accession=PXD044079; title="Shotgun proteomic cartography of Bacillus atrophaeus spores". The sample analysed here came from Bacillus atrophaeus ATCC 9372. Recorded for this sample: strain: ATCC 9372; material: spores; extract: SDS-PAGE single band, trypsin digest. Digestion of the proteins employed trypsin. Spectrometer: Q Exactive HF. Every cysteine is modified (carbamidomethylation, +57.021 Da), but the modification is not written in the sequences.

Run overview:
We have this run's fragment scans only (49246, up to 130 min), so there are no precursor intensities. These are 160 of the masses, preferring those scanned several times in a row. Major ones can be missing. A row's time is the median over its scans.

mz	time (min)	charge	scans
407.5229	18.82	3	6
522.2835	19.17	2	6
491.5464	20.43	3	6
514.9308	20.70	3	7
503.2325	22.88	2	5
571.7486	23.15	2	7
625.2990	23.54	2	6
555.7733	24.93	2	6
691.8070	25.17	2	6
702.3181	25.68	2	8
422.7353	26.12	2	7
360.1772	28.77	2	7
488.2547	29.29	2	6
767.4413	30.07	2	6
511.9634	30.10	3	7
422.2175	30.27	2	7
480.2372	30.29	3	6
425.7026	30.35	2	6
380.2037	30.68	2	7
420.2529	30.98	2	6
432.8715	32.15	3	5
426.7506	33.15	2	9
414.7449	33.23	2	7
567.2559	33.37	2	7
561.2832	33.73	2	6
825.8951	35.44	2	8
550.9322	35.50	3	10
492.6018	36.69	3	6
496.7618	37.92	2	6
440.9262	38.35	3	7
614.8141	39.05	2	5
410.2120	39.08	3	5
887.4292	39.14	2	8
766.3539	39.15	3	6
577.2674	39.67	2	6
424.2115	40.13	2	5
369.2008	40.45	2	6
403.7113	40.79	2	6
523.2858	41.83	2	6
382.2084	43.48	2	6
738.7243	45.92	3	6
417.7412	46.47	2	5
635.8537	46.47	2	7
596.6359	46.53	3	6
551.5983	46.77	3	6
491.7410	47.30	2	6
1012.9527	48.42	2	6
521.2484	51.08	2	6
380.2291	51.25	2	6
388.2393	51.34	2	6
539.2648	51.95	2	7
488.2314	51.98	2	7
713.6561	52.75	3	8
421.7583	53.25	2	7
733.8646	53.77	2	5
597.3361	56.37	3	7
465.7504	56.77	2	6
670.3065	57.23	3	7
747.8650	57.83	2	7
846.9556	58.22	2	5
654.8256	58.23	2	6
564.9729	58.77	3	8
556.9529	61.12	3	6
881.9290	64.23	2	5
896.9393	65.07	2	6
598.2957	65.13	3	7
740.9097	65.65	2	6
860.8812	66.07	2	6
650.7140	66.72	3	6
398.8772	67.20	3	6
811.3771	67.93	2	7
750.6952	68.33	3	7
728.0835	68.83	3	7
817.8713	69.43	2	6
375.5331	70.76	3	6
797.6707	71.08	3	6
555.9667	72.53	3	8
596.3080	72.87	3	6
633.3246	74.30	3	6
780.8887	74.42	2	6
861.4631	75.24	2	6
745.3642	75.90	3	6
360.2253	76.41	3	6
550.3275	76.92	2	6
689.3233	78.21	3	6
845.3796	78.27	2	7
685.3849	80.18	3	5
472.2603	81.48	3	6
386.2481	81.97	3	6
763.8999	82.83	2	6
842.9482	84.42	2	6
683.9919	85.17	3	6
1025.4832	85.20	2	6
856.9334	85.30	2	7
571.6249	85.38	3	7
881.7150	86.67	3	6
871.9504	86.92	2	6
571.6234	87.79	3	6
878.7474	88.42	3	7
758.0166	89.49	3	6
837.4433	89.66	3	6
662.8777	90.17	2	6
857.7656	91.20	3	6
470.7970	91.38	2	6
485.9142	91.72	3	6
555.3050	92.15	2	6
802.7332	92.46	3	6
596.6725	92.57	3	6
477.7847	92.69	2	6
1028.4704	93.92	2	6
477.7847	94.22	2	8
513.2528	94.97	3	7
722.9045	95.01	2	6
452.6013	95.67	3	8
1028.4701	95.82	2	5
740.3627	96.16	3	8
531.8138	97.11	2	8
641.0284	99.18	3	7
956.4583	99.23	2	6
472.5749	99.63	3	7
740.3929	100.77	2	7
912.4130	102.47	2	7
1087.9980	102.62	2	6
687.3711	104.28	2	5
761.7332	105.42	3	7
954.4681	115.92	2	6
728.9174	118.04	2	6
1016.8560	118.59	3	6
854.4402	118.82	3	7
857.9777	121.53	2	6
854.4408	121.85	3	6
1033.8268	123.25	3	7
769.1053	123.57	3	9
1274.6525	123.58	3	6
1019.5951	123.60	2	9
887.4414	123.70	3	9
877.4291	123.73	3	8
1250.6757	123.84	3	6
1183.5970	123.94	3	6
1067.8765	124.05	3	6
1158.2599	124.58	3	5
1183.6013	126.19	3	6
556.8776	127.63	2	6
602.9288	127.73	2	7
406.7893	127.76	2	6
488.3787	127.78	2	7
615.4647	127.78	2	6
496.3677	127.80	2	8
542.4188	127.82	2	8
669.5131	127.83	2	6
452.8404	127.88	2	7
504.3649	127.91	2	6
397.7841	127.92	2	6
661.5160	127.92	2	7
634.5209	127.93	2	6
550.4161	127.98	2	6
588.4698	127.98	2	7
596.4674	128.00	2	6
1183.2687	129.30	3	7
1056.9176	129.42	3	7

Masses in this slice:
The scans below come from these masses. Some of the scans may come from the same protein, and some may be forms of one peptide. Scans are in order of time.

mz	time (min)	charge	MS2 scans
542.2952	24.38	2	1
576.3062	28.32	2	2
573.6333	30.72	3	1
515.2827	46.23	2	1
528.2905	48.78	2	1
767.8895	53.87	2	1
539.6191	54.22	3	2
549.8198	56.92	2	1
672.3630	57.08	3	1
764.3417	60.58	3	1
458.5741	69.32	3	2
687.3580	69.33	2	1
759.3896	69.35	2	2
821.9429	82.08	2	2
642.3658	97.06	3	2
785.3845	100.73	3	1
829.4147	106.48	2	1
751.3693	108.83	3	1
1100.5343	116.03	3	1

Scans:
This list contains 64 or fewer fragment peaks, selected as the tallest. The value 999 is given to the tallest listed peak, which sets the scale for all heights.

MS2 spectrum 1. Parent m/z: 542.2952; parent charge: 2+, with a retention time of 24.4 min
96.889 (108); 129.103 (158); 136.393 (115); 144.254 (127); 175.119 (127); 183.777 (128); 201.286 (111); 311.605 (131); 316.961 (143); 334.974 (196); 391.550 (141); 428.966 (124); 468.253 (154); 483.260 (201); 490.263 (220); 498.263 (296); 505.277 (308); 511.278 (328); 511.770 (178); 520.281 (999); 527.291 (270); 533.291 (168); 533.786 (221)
Top hit: not identified

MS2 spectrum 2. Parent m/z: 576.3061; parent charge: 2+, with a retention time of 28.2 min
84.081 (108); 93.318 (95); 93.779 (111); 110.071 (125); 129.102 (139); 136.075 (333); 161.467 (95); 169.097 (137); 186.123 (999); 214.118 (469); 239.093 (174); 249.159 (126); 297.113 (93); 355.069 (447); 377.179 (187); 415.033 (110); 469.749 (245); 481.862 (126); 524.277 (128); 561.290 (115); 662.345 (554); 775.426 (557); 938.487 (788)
Top hit: NVYLTEKER
How sure: very strong
Fragment assignments: a_2+ 186.12, y_7+ 938.49, y_6+ 775.43, y_5+ 662.35, b_2+ 214.12, imm. Y 136.08, y_7++ 469.75, b_3+ 377.18, y_4+ 561.29, imm. K-NH3 84.08

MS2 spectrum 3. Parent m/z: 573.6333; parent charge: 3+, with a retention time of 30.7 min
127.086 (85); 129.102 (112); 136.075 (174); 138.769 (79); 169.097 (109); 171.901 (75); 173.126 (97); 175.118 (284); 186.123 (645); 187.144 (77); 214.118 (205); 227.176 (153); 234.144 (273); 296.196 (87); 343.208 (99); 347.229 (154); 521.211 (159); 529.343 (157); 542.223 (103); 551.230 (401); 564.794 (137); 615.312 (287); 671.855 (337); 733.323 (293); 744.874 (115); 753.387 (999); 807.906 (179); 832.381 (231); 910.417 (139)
Top hit: NVYLTEKERNEAPR
How sure: strong
Fragment assignments: y_12++ 753.39, a_2+ 186.12, y_11++ 671.86, y_10++ 615.31, y_1+ 175.12, b_2+ 214.12, imm. Y 136.08, y_9++ 564.79, y_12-NH3++ 744.87, internal AP 169.10, y_3+ 343.21

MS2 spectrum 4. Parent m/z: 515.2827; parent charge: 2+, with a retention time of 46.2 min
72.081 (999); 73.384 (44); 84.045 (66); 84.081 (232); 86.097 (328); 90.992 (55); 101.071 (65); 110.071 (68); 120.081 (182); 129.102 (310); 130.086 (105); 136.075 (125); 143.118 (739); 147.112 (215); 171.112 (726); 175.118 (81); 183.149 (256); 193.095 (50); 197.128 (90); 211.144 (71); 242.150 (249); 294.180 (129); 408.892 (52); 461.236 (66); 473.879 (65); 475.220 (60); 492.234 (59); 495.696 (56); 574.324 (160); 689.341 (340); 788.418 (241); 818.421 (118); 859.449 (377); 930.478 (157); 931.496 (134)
Top hit: VAAVDLNAEK
How sure: very strong
Fragment assignments: imm. V 72.08, a_2+ 143.12, b_2+ 171.11, y_8+ 859.45, y_6+ 689.34, imm. L/I 86.10, y_1-H2O+ 129.10, b_3+ 242.15, y_7+ 788.42, imm. K-NH3 84.08, y_1+ 147.11, y_5+ 574.32, y_9+ 930.48, y_1-NH3+ 130.09, y_4+ 461.24, imm. E-H2O 84.05

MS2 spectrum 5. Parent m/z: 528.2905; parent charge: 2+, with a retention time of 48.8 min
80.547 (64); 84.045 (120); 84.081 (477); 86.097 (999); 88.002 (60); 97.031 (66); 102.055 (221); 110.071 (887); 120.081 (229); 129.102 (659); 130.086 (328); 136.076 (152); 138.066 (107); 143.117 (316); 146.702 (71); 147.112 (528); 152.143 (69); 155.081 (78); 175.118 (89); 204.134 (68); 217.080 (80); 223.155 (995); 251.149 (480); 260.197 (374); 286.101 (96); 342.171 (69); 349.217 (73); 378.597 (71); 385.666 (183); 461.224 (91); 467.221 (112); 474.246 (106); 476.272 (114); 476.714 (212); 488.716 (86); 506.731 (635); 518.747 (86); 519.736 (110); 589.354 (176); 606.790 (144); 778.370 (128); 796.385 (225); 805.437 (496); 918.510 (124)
Top hit: HITDISELK
How sure: very strong
Fragment assignments: imm. L/I 86.10, a_2+ 223.16, imm. H 110.07, y_1-H2O+ 129.10, y_1+ 147.11, y_7+ 805.44, b_2+ 251.15, imm. K-NH3 84.08, y_2+ 260.20, y_1-NH3+ 130.09, b_7+ 796.39, imm. E 102.06, y_5+ 589.35, b_7-H2O+ 778.37, y_8+ 918.51, imm. E-H2O 84.05, y_4+ 476.27, b_4+ 467.22, internal TD 217.08

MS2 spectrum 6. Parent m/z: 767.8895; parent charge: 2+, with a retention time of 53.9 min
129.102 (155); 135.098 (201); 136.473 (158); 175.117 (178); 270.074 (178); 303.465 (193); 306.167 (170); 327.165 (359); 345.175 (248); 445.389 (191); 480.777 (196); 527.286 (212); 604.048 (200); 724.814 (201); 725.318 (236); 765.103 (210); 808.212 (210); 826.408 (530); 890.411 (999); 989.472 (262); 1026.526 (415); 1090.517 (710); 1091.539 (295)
Top hit: SGSIVTVGSNAAAM[+15.9949]PR selected as M+1
How sure: strong
Fragment assignments: y_9+ 890.41, y_11+ 1090.52, y_9-CH4SO+ 826.41, b_12-H2O+ 1026.53, b_4-H2O+ 327.17, y_10+ 989.47, b_4+ 345.18, b_6-H2O+ 527.29, y_1+ 175.12

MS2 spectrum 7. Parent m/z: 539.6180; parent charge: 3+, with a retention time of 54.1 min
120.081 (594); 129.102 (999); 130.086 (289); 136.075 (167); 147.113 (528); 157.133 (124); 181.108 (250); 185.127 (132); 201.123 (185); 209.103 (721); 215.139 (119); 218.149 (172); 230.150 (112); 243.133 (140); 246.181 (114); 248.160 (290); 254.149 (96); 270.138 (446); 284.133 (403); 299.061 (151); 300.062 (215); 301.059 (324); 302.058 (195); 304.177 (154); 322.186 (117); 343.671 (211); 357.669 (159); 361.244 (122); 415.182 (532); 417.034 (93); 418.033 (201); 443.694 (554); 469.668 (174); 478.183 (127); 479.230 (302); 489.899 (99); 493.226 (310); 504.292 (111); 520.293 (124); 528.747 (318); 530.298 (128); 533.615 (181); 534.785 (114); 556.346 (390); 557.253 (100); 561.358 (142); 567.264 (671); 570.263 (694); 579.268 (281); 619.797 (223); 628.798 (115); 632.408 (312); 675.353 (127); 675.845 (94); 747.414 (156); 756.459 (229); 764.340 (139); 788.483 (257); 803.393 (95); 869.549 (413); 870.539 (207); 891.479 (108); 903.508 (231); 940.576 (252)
Top hit: SREGHFDGVATVLTK
How sure: very strong
Fragment assignments: y_1-H2O+ 129.10, b_11-H2O++ 570.26, b_5+ 567.26, imm. F 120.08, b_8++ 443.69, b_7++ 415.18, y_1+ 147.11, b_5++ 284.13, b_10++ 528.75, b_9++ 493.23, y_2+ 248.16, y_1-NH3+ 130.09, b_11++ 579.27, y_8+ 788.48, y_9+ 903.51, b_12-H2O++ 619.80, internal TV 201.12, parent-H2O+++ 533.62, b_6++ 357.67, y_5+ 561.36, y_3+ 361.24, internal LT 215.14, b_12++ 628.80, y_2-H2O+ 230.15

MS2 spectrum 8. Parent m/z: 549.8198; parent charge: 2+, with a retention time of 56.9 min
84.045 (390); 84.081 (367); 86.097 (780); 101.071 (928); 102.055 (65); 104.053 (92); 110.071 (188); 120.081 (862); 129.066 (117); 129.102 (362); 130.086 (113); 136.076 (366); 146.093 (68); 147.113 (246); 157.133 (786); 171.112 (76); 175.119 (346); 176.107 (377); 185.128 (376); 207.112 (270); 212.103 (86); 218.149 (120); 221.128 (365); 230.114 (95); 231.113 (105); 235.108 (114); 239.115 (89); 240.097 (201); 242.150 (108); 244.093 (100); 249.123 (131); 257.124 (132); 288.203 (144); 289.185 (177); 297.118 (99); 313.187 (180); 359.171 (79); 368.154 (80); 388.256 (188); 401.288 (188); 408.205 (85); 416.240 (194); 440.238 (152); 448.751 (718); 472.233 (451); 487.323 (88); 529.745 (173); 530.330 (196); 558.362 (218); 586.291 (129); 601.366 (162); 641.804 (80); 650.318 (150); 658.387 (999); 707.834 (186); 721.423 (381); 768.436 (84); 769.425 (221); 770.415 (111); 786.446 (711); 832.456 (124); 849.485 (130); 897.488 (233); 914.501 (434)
Top hit: ALQQGAELIR
How sure: very strong
Fragment assignments: y_6+ 658.39, imm. Q 101.07, a_2+ 157.13, imm. L/I 86.10, y_8-H2O++ 448.75, y_7+ 786.45, y_8+ 914.50, imm. E-H2O 84.05, b_2+ 185.13, y_1+ 175.12, y_7-NH3+ 769.43, y_4+ 530.33, y_3+ 401.29, b_3+ 313.19, y_5+ 601.37, y_2+ 288.20, internal QQ 257.12, internal GA 129.07, internal LQ 242.15, y_7-H2O+ 768.44, imm. E 102.06
Likely also present: FTQYAVVAAK (2+, m/z 549.30): y_1+ 147.11, y_2+ 218.15, b_2+ 249.12, y_3+ 289.19, y_4+ 388.26, y_5+ 487.32, y_6+ 558.36, y_7+ 721.42, y_8+ 849.49

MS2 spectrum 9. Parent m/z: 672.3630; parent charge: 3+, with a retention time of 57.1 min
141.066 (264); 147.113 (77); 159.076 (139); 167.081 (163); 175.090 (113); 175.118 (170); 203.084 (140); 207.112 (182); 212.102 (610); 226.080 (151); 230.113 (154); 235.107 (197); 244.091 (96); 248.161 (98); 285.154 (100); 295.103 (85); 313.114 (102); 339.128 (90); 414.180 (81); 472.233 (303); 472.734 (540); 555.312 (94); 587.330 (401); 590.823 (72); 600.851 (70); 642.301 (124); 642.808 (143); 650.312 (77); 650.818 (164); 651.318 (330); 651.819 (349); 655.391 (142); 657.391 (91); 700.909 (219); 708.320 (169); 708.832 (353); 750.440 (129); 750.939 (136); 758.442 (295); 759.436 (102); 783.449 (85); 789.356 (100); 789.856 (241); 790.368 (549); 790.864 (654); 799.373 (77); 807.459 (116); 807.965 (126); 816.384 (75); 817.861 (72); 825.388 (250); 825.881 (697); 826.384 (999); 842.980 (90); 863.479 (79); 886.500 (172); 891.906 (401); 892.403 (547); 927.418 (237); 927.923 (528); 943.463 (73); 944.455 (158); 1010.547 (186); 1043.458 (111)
Top hit: ENSANVSLSNLKPGDKLTK
How sure: very strong
Fragment assignments: y_5-NH3+ 587.33, y_7+ 758.44, y_13++ 700.91, y_17++ 886.50, b_2-H2O+ 226.08, y_14++ 13C 750.94, y_14++ 750.44, y_15++ 13C 807.97, y_15++ 807.46, b_3-H2O+ 313.11, y_2+ 248.16, b_2+ 244.09, y_12++ 657.39, y_16++ 842.98, y_1+ 147.11, y_11++ 600.85

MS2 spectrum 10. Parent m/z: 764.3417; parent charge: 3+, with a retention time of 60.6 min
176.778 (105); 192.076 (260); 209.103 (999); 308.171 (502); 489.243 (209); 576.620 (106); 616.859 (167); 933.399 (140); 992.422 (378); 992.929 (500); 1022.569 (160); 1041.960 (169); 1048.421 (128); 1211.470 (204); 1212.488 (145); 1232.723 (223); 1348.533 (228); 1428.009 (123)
Top hit: AHVPFVEYHYDSQNDQADR
How sure: strong
Fragment assignments: b_2+ 209.10, b_3+ 308.17, b_17-NH3++ 992.93, y_16++ 992.42, y_11+ 1348.53, y_4+ 489.24, y_17++ 1041.96, y_8+ 933.40, y_9+ 1048.42

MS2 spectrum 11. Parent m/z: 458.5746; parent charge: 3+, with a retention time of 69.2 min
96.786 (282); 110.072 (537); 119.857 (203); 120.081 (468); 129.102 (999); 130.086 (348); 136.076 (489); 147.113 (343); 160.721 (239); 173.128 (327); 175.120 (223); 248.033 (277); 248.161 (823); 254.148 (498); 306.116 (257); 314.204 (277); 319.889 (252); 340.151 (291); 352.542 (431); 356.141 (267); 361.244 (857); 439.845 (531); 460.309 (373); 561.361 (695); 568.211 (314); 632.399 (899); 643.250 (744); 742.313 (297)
Compared with scan 7, this peptide measures about 243.13 Da lighter. Shared peaks include that scan's y_1+, y_2+, y_3+ and y_5+.
Top hit: EGHFDGVATVLTK
How sure: very strong
Fragment assignments: y_1-H2O+ 129.10, y_6+ 632.40, y_3+ 361.24, y_2+ 248.16, b_6+ 643.25, y_5+ 561.36, imm. H 110.07, imm. F 120.08, y_4+ 460.31, y_1-NH3+ 130.09, y_1+ 147.11, b_5-H2O+ 568.21, b_7+ 742.31, b_3-H2O+ 306.12

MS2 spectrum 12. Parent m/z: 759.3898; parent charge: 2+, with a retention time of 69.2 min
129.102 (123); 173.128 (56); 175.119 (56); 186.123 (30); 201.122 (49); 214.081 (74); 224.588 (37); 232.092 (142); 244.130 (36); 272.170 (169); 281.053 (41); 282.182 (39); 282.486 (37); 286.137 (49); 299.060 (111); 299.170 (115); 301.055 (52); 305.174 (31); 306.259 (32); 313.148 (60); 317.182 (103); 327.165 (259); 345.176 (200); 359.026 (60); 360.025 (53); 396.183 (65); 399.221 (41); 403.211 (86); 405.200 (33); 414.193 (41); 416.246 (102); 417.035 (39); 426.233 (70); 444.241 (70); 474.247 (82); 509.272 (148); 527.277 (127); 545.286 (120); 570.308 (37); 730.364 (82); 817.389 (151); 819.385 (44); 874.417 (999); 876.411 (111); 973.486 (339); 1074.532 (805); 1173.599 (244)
Top hit: SGSIVTVGSNAAAMPR
How sure: very strong
Fragment assignments: y_9+ 874.42, y_11+ 1074.53, b_11+ 973.49, b_4-H2O+ 327.17, y_12+ 1173.60, b_4+ 345.18, y_2+ 272.17, y_8+ 817.39, b_3+ 232.09, b_6-H2O+ 527.28, b_6+ 545.29, a_4+ 317.18, a_5+ 416.25, y_3+ 403.21, y_4+ 474.25, y_7+ 730.36, b_3-H2O+ 214.08, b_5-H2O+ 426.23, b_5+ 444.24, internal SI-CO 173.13, y_1+ 175.12, internal SI 201.12, internal VGS 244.13

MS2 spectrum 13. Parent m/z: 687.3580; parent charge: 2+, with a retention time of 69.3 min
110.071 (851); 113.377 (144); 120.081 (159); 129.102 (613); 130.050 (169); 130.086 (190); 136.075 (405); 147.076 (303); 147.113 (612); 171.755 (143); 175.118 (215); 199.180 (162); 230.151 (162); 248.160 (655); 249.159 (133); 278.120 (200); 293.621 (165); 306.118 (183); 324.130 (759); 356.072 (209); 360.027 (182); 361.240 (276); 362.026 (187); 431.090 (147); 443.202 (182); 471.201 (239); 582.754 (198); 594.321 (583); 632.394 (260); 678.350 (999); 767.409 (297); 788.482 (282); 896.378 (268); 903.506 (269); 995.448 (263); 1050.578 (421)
Same neutral mass as scan 11, in a different charge state and at about the same time. Shared peaks include that scan's y_1+, y_2+, y_3+ and y_6+.
Top hit: EGHFDGVATVLTK
How sure: very strong
Fragment assignments: parent-H2O++ 678.35, imm. H 110.07, b_3+ 324.13, y_2+ 248.16, y_1-H2O+ 129.10, y_1+ 147.11, y_11++ 594.32, y_10+ 1050.58, y_8+ 788.48, y_3+ 361.24, y_9+ 903.51, b_9-H2O+ 896.38, b_10-H2O+ 995.45, y_6+ 632.39, b_4+ 471.20, y_1-NH3+ 130.09, b_3-H2O+ 306.12, a_4+ 443.20, y_2-H2O+ 230.15, imm. F 120.08

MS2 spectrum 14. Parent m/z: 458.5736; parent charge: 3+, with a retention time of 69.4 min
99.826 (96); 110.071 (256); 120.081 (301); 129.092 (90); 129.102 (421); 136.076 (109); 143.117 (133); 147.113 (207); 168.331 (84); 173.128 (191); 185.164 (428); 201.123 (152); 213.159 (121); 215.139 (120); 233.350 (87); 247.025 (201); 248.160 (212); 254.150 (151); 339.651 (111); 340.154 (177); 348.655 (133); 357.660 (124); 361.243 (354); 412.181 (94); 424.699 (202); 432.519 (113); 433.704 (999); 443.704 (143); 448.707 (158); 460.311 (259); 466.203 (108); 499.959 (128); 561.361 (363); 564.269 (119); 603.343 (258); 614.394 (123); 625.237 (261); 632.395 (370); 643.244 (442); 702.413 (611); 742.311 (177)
The same neutral mass as scan 13, in a different charge state and at about the same time. The peaks in common include that scan's y_1+, y_2+, y_3+ and y_6+.
Top hit: EGHFDGVATVLTK
How sure: very strong
Fragment assignments: b_6+ 643.24, y_1-H2O+ 129.10, y_6+ 632.40, y_5+ 561.36, y_3+ 361.24, imm. F 120.08, b_6-H2O+ 625.24, y_4+ 460.31, imm. H 110.07, y_2+ 248.16, y_1+ 147.11, b_7+ 742.31

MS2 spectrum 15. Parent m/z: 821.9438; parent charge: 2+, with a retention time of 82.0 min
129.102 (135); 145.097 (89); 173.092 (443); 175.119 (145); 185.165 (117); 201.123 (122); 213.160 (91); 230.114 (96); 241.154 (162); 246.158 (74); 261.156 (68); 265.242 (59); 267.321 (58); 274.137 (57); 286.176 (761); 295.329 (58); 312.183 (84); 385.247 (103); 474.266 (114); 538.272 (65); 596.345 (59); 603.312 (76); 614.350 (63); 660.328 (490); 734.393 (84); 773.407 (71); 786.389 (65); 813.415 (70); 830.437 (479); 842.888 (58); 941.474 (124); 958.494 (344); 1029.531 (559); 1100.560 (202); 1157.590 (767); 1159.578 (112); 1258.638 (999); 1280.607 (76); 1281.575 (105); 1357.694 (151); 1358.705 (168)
Top hit: TALVTGAAQGIGEEVAR
How sure: very strong
Fragment assignments: y_13+ 1258.64, y_12+ 1157.59, b_3+ 286.18, y_10+ 1029.53, y_6+ 660.33, y_8+ 830.44, b_2+ 173.09, y_9+ 958.49, y_11+ 1100.56, y_14+ 13C 1358.71, y_14+ 1357.69, y_1+ 175.12, y_9-NH3+ 941.47, internal VT 201.12, internal LV-CO 185.17, y_4+ 474.27, b_4+ 385.25, internal TGA 230.11, internal LV 213.16, a_2+ 145.10, y_5+ 603.31, y_2+ 246.16, y_7+ 773.41, b_7+ 614.35, b_7-H2O+ 596.35

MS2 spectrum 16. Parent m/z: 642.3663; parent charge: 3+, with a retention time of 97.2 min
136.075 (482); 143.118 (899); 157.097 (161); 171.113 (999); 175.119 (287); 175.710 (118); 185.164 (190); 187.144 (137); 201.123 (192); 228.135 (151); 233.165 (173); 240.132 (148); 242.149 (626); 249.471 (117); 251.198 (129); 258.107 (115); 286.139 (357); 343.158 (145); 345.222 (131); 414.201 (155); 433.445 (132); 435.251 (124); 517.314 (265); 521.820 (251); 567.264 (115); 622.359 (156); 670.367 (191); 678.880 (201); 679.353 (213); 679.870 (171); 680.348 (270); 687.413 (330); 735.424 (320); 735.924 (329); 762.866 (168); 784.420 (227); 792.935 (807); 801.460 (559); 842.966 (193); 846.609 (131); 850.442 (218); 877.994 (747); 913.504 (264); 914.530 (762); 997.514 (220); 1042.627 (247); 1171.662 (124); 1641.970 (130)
Relative to scan 4, the neutral mass is about 895.53 Da heavier. Shared peaks include scan 4's b_2+ and b_3+. Moved by the same mass: that scan's y_1+ to 1042.63 (y_10+ here).
Top hit: VAAVDLNAEKLNGLTAGLR
How sure: very strong
Fragment assignments: b_2+ 171.11, a_2+ 143.12, y_15++ 792.94, y_9+ 914.53, y_17++ 877.99, b_3+ 242.15, y_8+ 801.46, internal AVD 286.14, y_7+ 687.41, y_14++ 13C 735.92, y_14++ 735.42, y_1+ 175.12, y_5+ 517.31, y_18++ 913.50, y_10++ 521.82, y_10+ 1042.63, y_8-NH3+ 784.42, y_13++ 678.88, y_13-NH3++ 670.37, internal LN 228.14, internal DLN 343.16, y_3+ 345.22, y_11+ 1171.66

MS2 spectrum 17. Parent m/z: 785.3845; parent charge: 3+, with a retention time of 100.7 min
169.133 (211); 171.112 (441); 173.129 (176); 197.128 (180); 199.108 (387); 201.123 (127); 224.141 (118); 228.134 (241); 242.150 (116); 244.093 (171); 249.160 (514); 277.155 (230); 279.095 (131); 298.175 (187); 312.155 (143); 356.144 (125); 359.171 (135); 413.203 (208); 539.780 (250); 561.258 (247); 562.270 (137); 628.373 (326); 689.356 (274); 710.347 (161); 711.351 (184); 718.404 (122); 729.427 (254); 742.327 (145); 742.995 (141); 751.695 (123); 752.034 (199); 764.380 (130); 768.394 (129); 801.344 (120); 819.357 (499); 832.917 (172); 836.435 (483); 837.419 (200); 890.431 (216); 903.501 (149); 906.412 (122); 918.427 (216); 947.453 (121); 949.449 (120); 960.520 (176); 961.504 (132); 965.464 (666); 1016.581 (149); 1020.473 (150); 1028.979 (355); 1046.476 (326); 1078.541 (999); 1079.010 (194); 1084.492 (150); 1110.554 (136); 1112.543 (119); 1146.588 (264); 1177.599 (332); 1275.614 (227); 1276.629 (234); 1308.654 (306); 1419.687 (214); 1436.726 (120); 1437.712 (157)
Top hit: TPVDYDQVQMVIEFKNDNAK
How sure: very strong
Fragment assignments: y_9+ 1078.54, y_8+ 965.46, b_7+ 819.36, y_7+ 836.44, a_2+ 171.11, b_2+ 199.11, y_17++ 1028.98, y_10+ 1177.60, b_9+ 1046.48, y_11+ 1308.65, y_6+ 689.36, y_9++ 539.78, y_5+ 561.26, internal QV 228.13, b_8+ 918.43, y_12-NH3+ 1419.69, internal PV-CO 169.13, b_4+ 413.20, y_19+++ 13C 752.03, b_3+ 298.18, internal PV 197.13, internal DQ 244.09, y_12-NH3++ 710.35, y_17-NH3++ 1020.47, internal PVD 312.16, internal VQM 359.17, internal DY 279.10, y_13++ 768.39, y_2-NH3+ 201.12, y_19+++ 751.70, y_8-H2O+ 947.45, b_7-H2O+ 801.34, y_12+ 1436.73

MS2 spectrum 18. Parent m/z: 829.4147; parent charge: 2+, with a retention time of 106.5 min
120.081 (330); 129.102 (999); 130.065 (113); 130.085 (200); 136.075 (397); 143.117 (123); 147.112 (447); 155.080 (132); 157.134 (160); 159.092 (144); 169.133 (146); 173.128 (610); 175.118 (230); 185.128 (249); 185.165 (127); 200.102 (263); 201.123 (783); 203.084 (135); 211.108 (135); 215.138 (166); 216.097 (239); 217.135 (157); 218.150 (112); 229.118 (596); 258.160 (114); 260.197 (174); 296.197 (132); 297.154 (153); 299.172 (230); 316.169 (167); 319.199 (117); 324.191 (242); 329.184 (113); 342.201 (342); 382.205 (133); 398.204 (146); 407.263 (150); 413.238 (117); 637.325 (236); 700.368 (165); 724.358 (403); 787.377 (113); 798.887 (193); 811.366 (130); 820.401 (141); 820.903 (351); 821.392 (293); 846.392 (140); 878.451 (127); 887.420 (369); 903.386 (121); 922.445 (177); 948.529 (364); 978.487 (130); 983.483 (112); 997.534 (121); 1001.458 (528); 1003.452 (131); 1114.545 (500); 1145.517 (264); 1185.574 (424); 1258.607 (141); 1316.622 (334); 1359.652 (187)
Top hit: EVLMALNYSGFNTAK
How sure: very strong
Fragment assignments: y_1-H2O+ 129.10, a_2+ 201.12, b_2+ 229.12, y_9+ 1001.46, y_10+ 1114.55, y_1+ 147.11, y_11+ 1185.57, y_7+ 724.36, imm. Y 136.08, y_8+ 887.42, parent-NH3++ 820.90, b_3+ 342.20, y_12+ 1316.62, imm. F 120.08, internal AL 185.13, b_3-H2O+ 324.19, internal NT 216.10, y_6+ 637.33, internal ALN 299.17, y_1-NH3+ 130.09, internal LMA 316.17, internal AL-CO 157.13, parent-H2O++ 820.40, internal MA 203.08, b_2-H2O+ 211.11, y_3+ 319.20, y_2+ 218.15

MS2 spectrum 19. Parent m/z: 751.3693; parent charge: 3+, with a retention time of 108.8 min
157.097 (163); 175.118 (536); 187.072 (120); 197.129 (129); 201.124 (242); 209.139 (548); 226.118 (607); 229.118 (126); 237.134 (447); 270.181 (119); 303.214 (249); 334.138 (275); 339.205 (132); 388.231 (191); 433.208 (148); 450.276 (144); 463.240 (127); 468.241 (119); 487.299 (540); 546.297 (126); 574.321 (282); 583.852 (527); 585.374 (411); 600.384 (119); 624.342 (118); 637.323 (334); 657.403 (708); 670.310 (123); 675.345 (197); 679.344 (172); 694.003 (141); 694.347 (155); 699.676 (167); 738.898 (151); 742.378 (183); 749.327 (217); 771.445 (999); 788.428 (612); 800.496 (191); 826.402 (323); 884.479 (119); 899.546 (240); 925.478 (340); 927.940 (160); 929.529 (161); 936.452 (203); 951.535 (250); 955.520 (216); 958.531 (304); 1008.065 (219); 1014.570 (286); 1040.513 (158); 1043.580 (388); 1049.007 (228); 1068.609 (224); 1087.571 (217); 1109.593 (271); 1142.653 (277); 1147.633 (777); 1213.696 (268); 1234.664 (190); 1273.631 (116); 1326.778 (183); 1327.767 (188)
Top hit: unidentified
Part of the spectrum fits: HVALEEFVLAVNESKPSLIR (3+, m/z 751.09): y_1+ 175.12, b_2+ 237.13, y_5+ 585.37, b_6+ 679.34, y_7+ 800.50, b_8+ 925.48, y_9+ 1043.58, b_10+ 1109.59, y_10+ 1142.65, y_11+ 1213.70, y_12+ 1326.78

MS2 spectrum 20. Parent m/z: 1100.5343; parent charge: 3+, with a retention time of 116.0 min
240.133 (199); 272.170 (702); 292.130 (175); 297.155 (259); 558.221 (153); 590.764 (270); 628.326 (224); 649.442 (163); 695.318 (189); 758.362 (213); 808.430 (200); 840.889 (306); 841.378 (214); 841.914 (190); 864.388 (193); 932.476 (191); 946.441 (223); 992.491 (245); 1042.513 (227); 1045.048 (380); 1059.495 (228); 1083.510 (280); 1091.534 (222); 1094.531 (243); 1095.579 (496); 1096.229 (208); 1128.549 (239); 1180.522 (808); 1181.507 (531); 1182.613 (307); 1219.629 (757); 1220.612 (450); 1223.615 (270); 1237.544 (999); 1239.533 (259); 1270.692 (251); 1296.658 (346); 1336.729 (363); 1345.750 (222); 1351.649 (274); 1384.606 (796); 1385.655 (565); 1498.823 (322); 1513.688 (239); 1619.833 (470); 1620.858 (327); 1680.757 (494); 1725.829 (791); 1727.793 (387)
Top hit: ASKENDIAVMSIFVNPAQFGPGEDFEAYPR
How sure: strong
Fragment assignments: y_11+ 1237.54, y_10+ 1180.52, y_12+ 1384.61, y_2+ 272.17, y_25++ 1385.66, y_15+ 1680.76, y_15++ 840.89, y_10++ 590.76, internal PAQ 297.16, parent-H2O+++ 1094.53, b_10+ 1059.50, b_7+ 758.36

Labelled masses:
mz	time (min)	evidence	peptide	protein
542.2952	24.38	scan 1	unassigned	-
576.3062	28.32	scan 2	NVYLTEKER	panC
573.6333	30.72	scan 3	NVYLTEKERNEAPR	panC
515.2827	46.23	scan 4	VAAVDLNAEK	2,3-dihydro-2,3-dihydroxybenzoate dehydrogenase (A0ABN3ZC78)
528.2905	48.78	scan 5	HITDISELK	panC
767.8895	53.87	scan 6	SGSIVTVGSNAAAM[+15.9949]PR selected as M+1	2,3-dihydro-2,3-dihydroxybenzoate dehydrogenase (A0ABN3ZC78)
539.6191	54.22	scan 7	SREGHFDGVATVLTK	panC
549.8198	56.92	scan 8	ALQQGAELIR	panC
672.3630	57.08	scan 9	ENSANVSLSNLKPGDKLTK	TasA (A0ABN3ZAA7)
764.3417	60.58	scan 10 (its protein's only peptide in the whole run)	AHVPFVEYHYDSQNDQADR	Hydrolase (A0ABM5M026) (rests on one peptide)
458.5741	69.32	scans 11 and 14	EGHFDGVATVLTK	panC
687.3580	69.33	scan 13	EGHFDGVATVLTK	panC
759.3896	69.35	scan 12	SGSIVTVGSNAAAMPR	2,3-dihydro-2,3-dihydroxybenzoate dehydrogenase (A0ABN3ZC78)
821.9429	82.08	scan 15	TALVTGAAQGIGEEVAR	2,3-dihydro-2,3-dihydroxybenzoate dehydrogenase (A0ABN3ZC78)
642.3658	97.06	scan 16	VAAVDLNAEKLNGLTAGLR	2,3-dihydro-2,3-dihydroxybenzoate dehydrogenase (A0ABN3ZC78)
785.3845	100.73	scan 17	TPVDYDQVQMVIEFKNDNAK	TasA (A0ABN3ZAA7)
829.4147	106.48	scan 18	EVLMALNYSGFNTAK	TasA (A0ABN3ZAA7)
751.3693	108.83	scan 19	unassigned	-
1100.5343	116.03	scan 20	ASKENDIAVMSIFVNPAQFGPGEDFEAYPR	panC

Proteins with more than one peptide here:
- Scans 2, 3, 5, 7, 8, 11, 13, 14 and 20: 7 peptides of Pantothenate synthetase (panC, A0ABM5LXR5). These scans cover residues 3-11, 44-73, 120-134, 188-201 and 205-214 of its 286 residues.
- Scans 4, 6, 12, 15 and 16: 4 peptides of 2,3-dihydro-2,3-dihydroxybenzoate dehydrogenase (BATR1942_13820, A0ABN3ZC78). These scans cover residues 10-26, 35-53 and 136-151 of its 261 residues.
- Scans 9, 17 and 18: 3 peptides of TasA (BATR1942_10625, A0ABN3ZAA7). These scans cover residues 50-68, 82-96 and 187-206 of its 260 residues.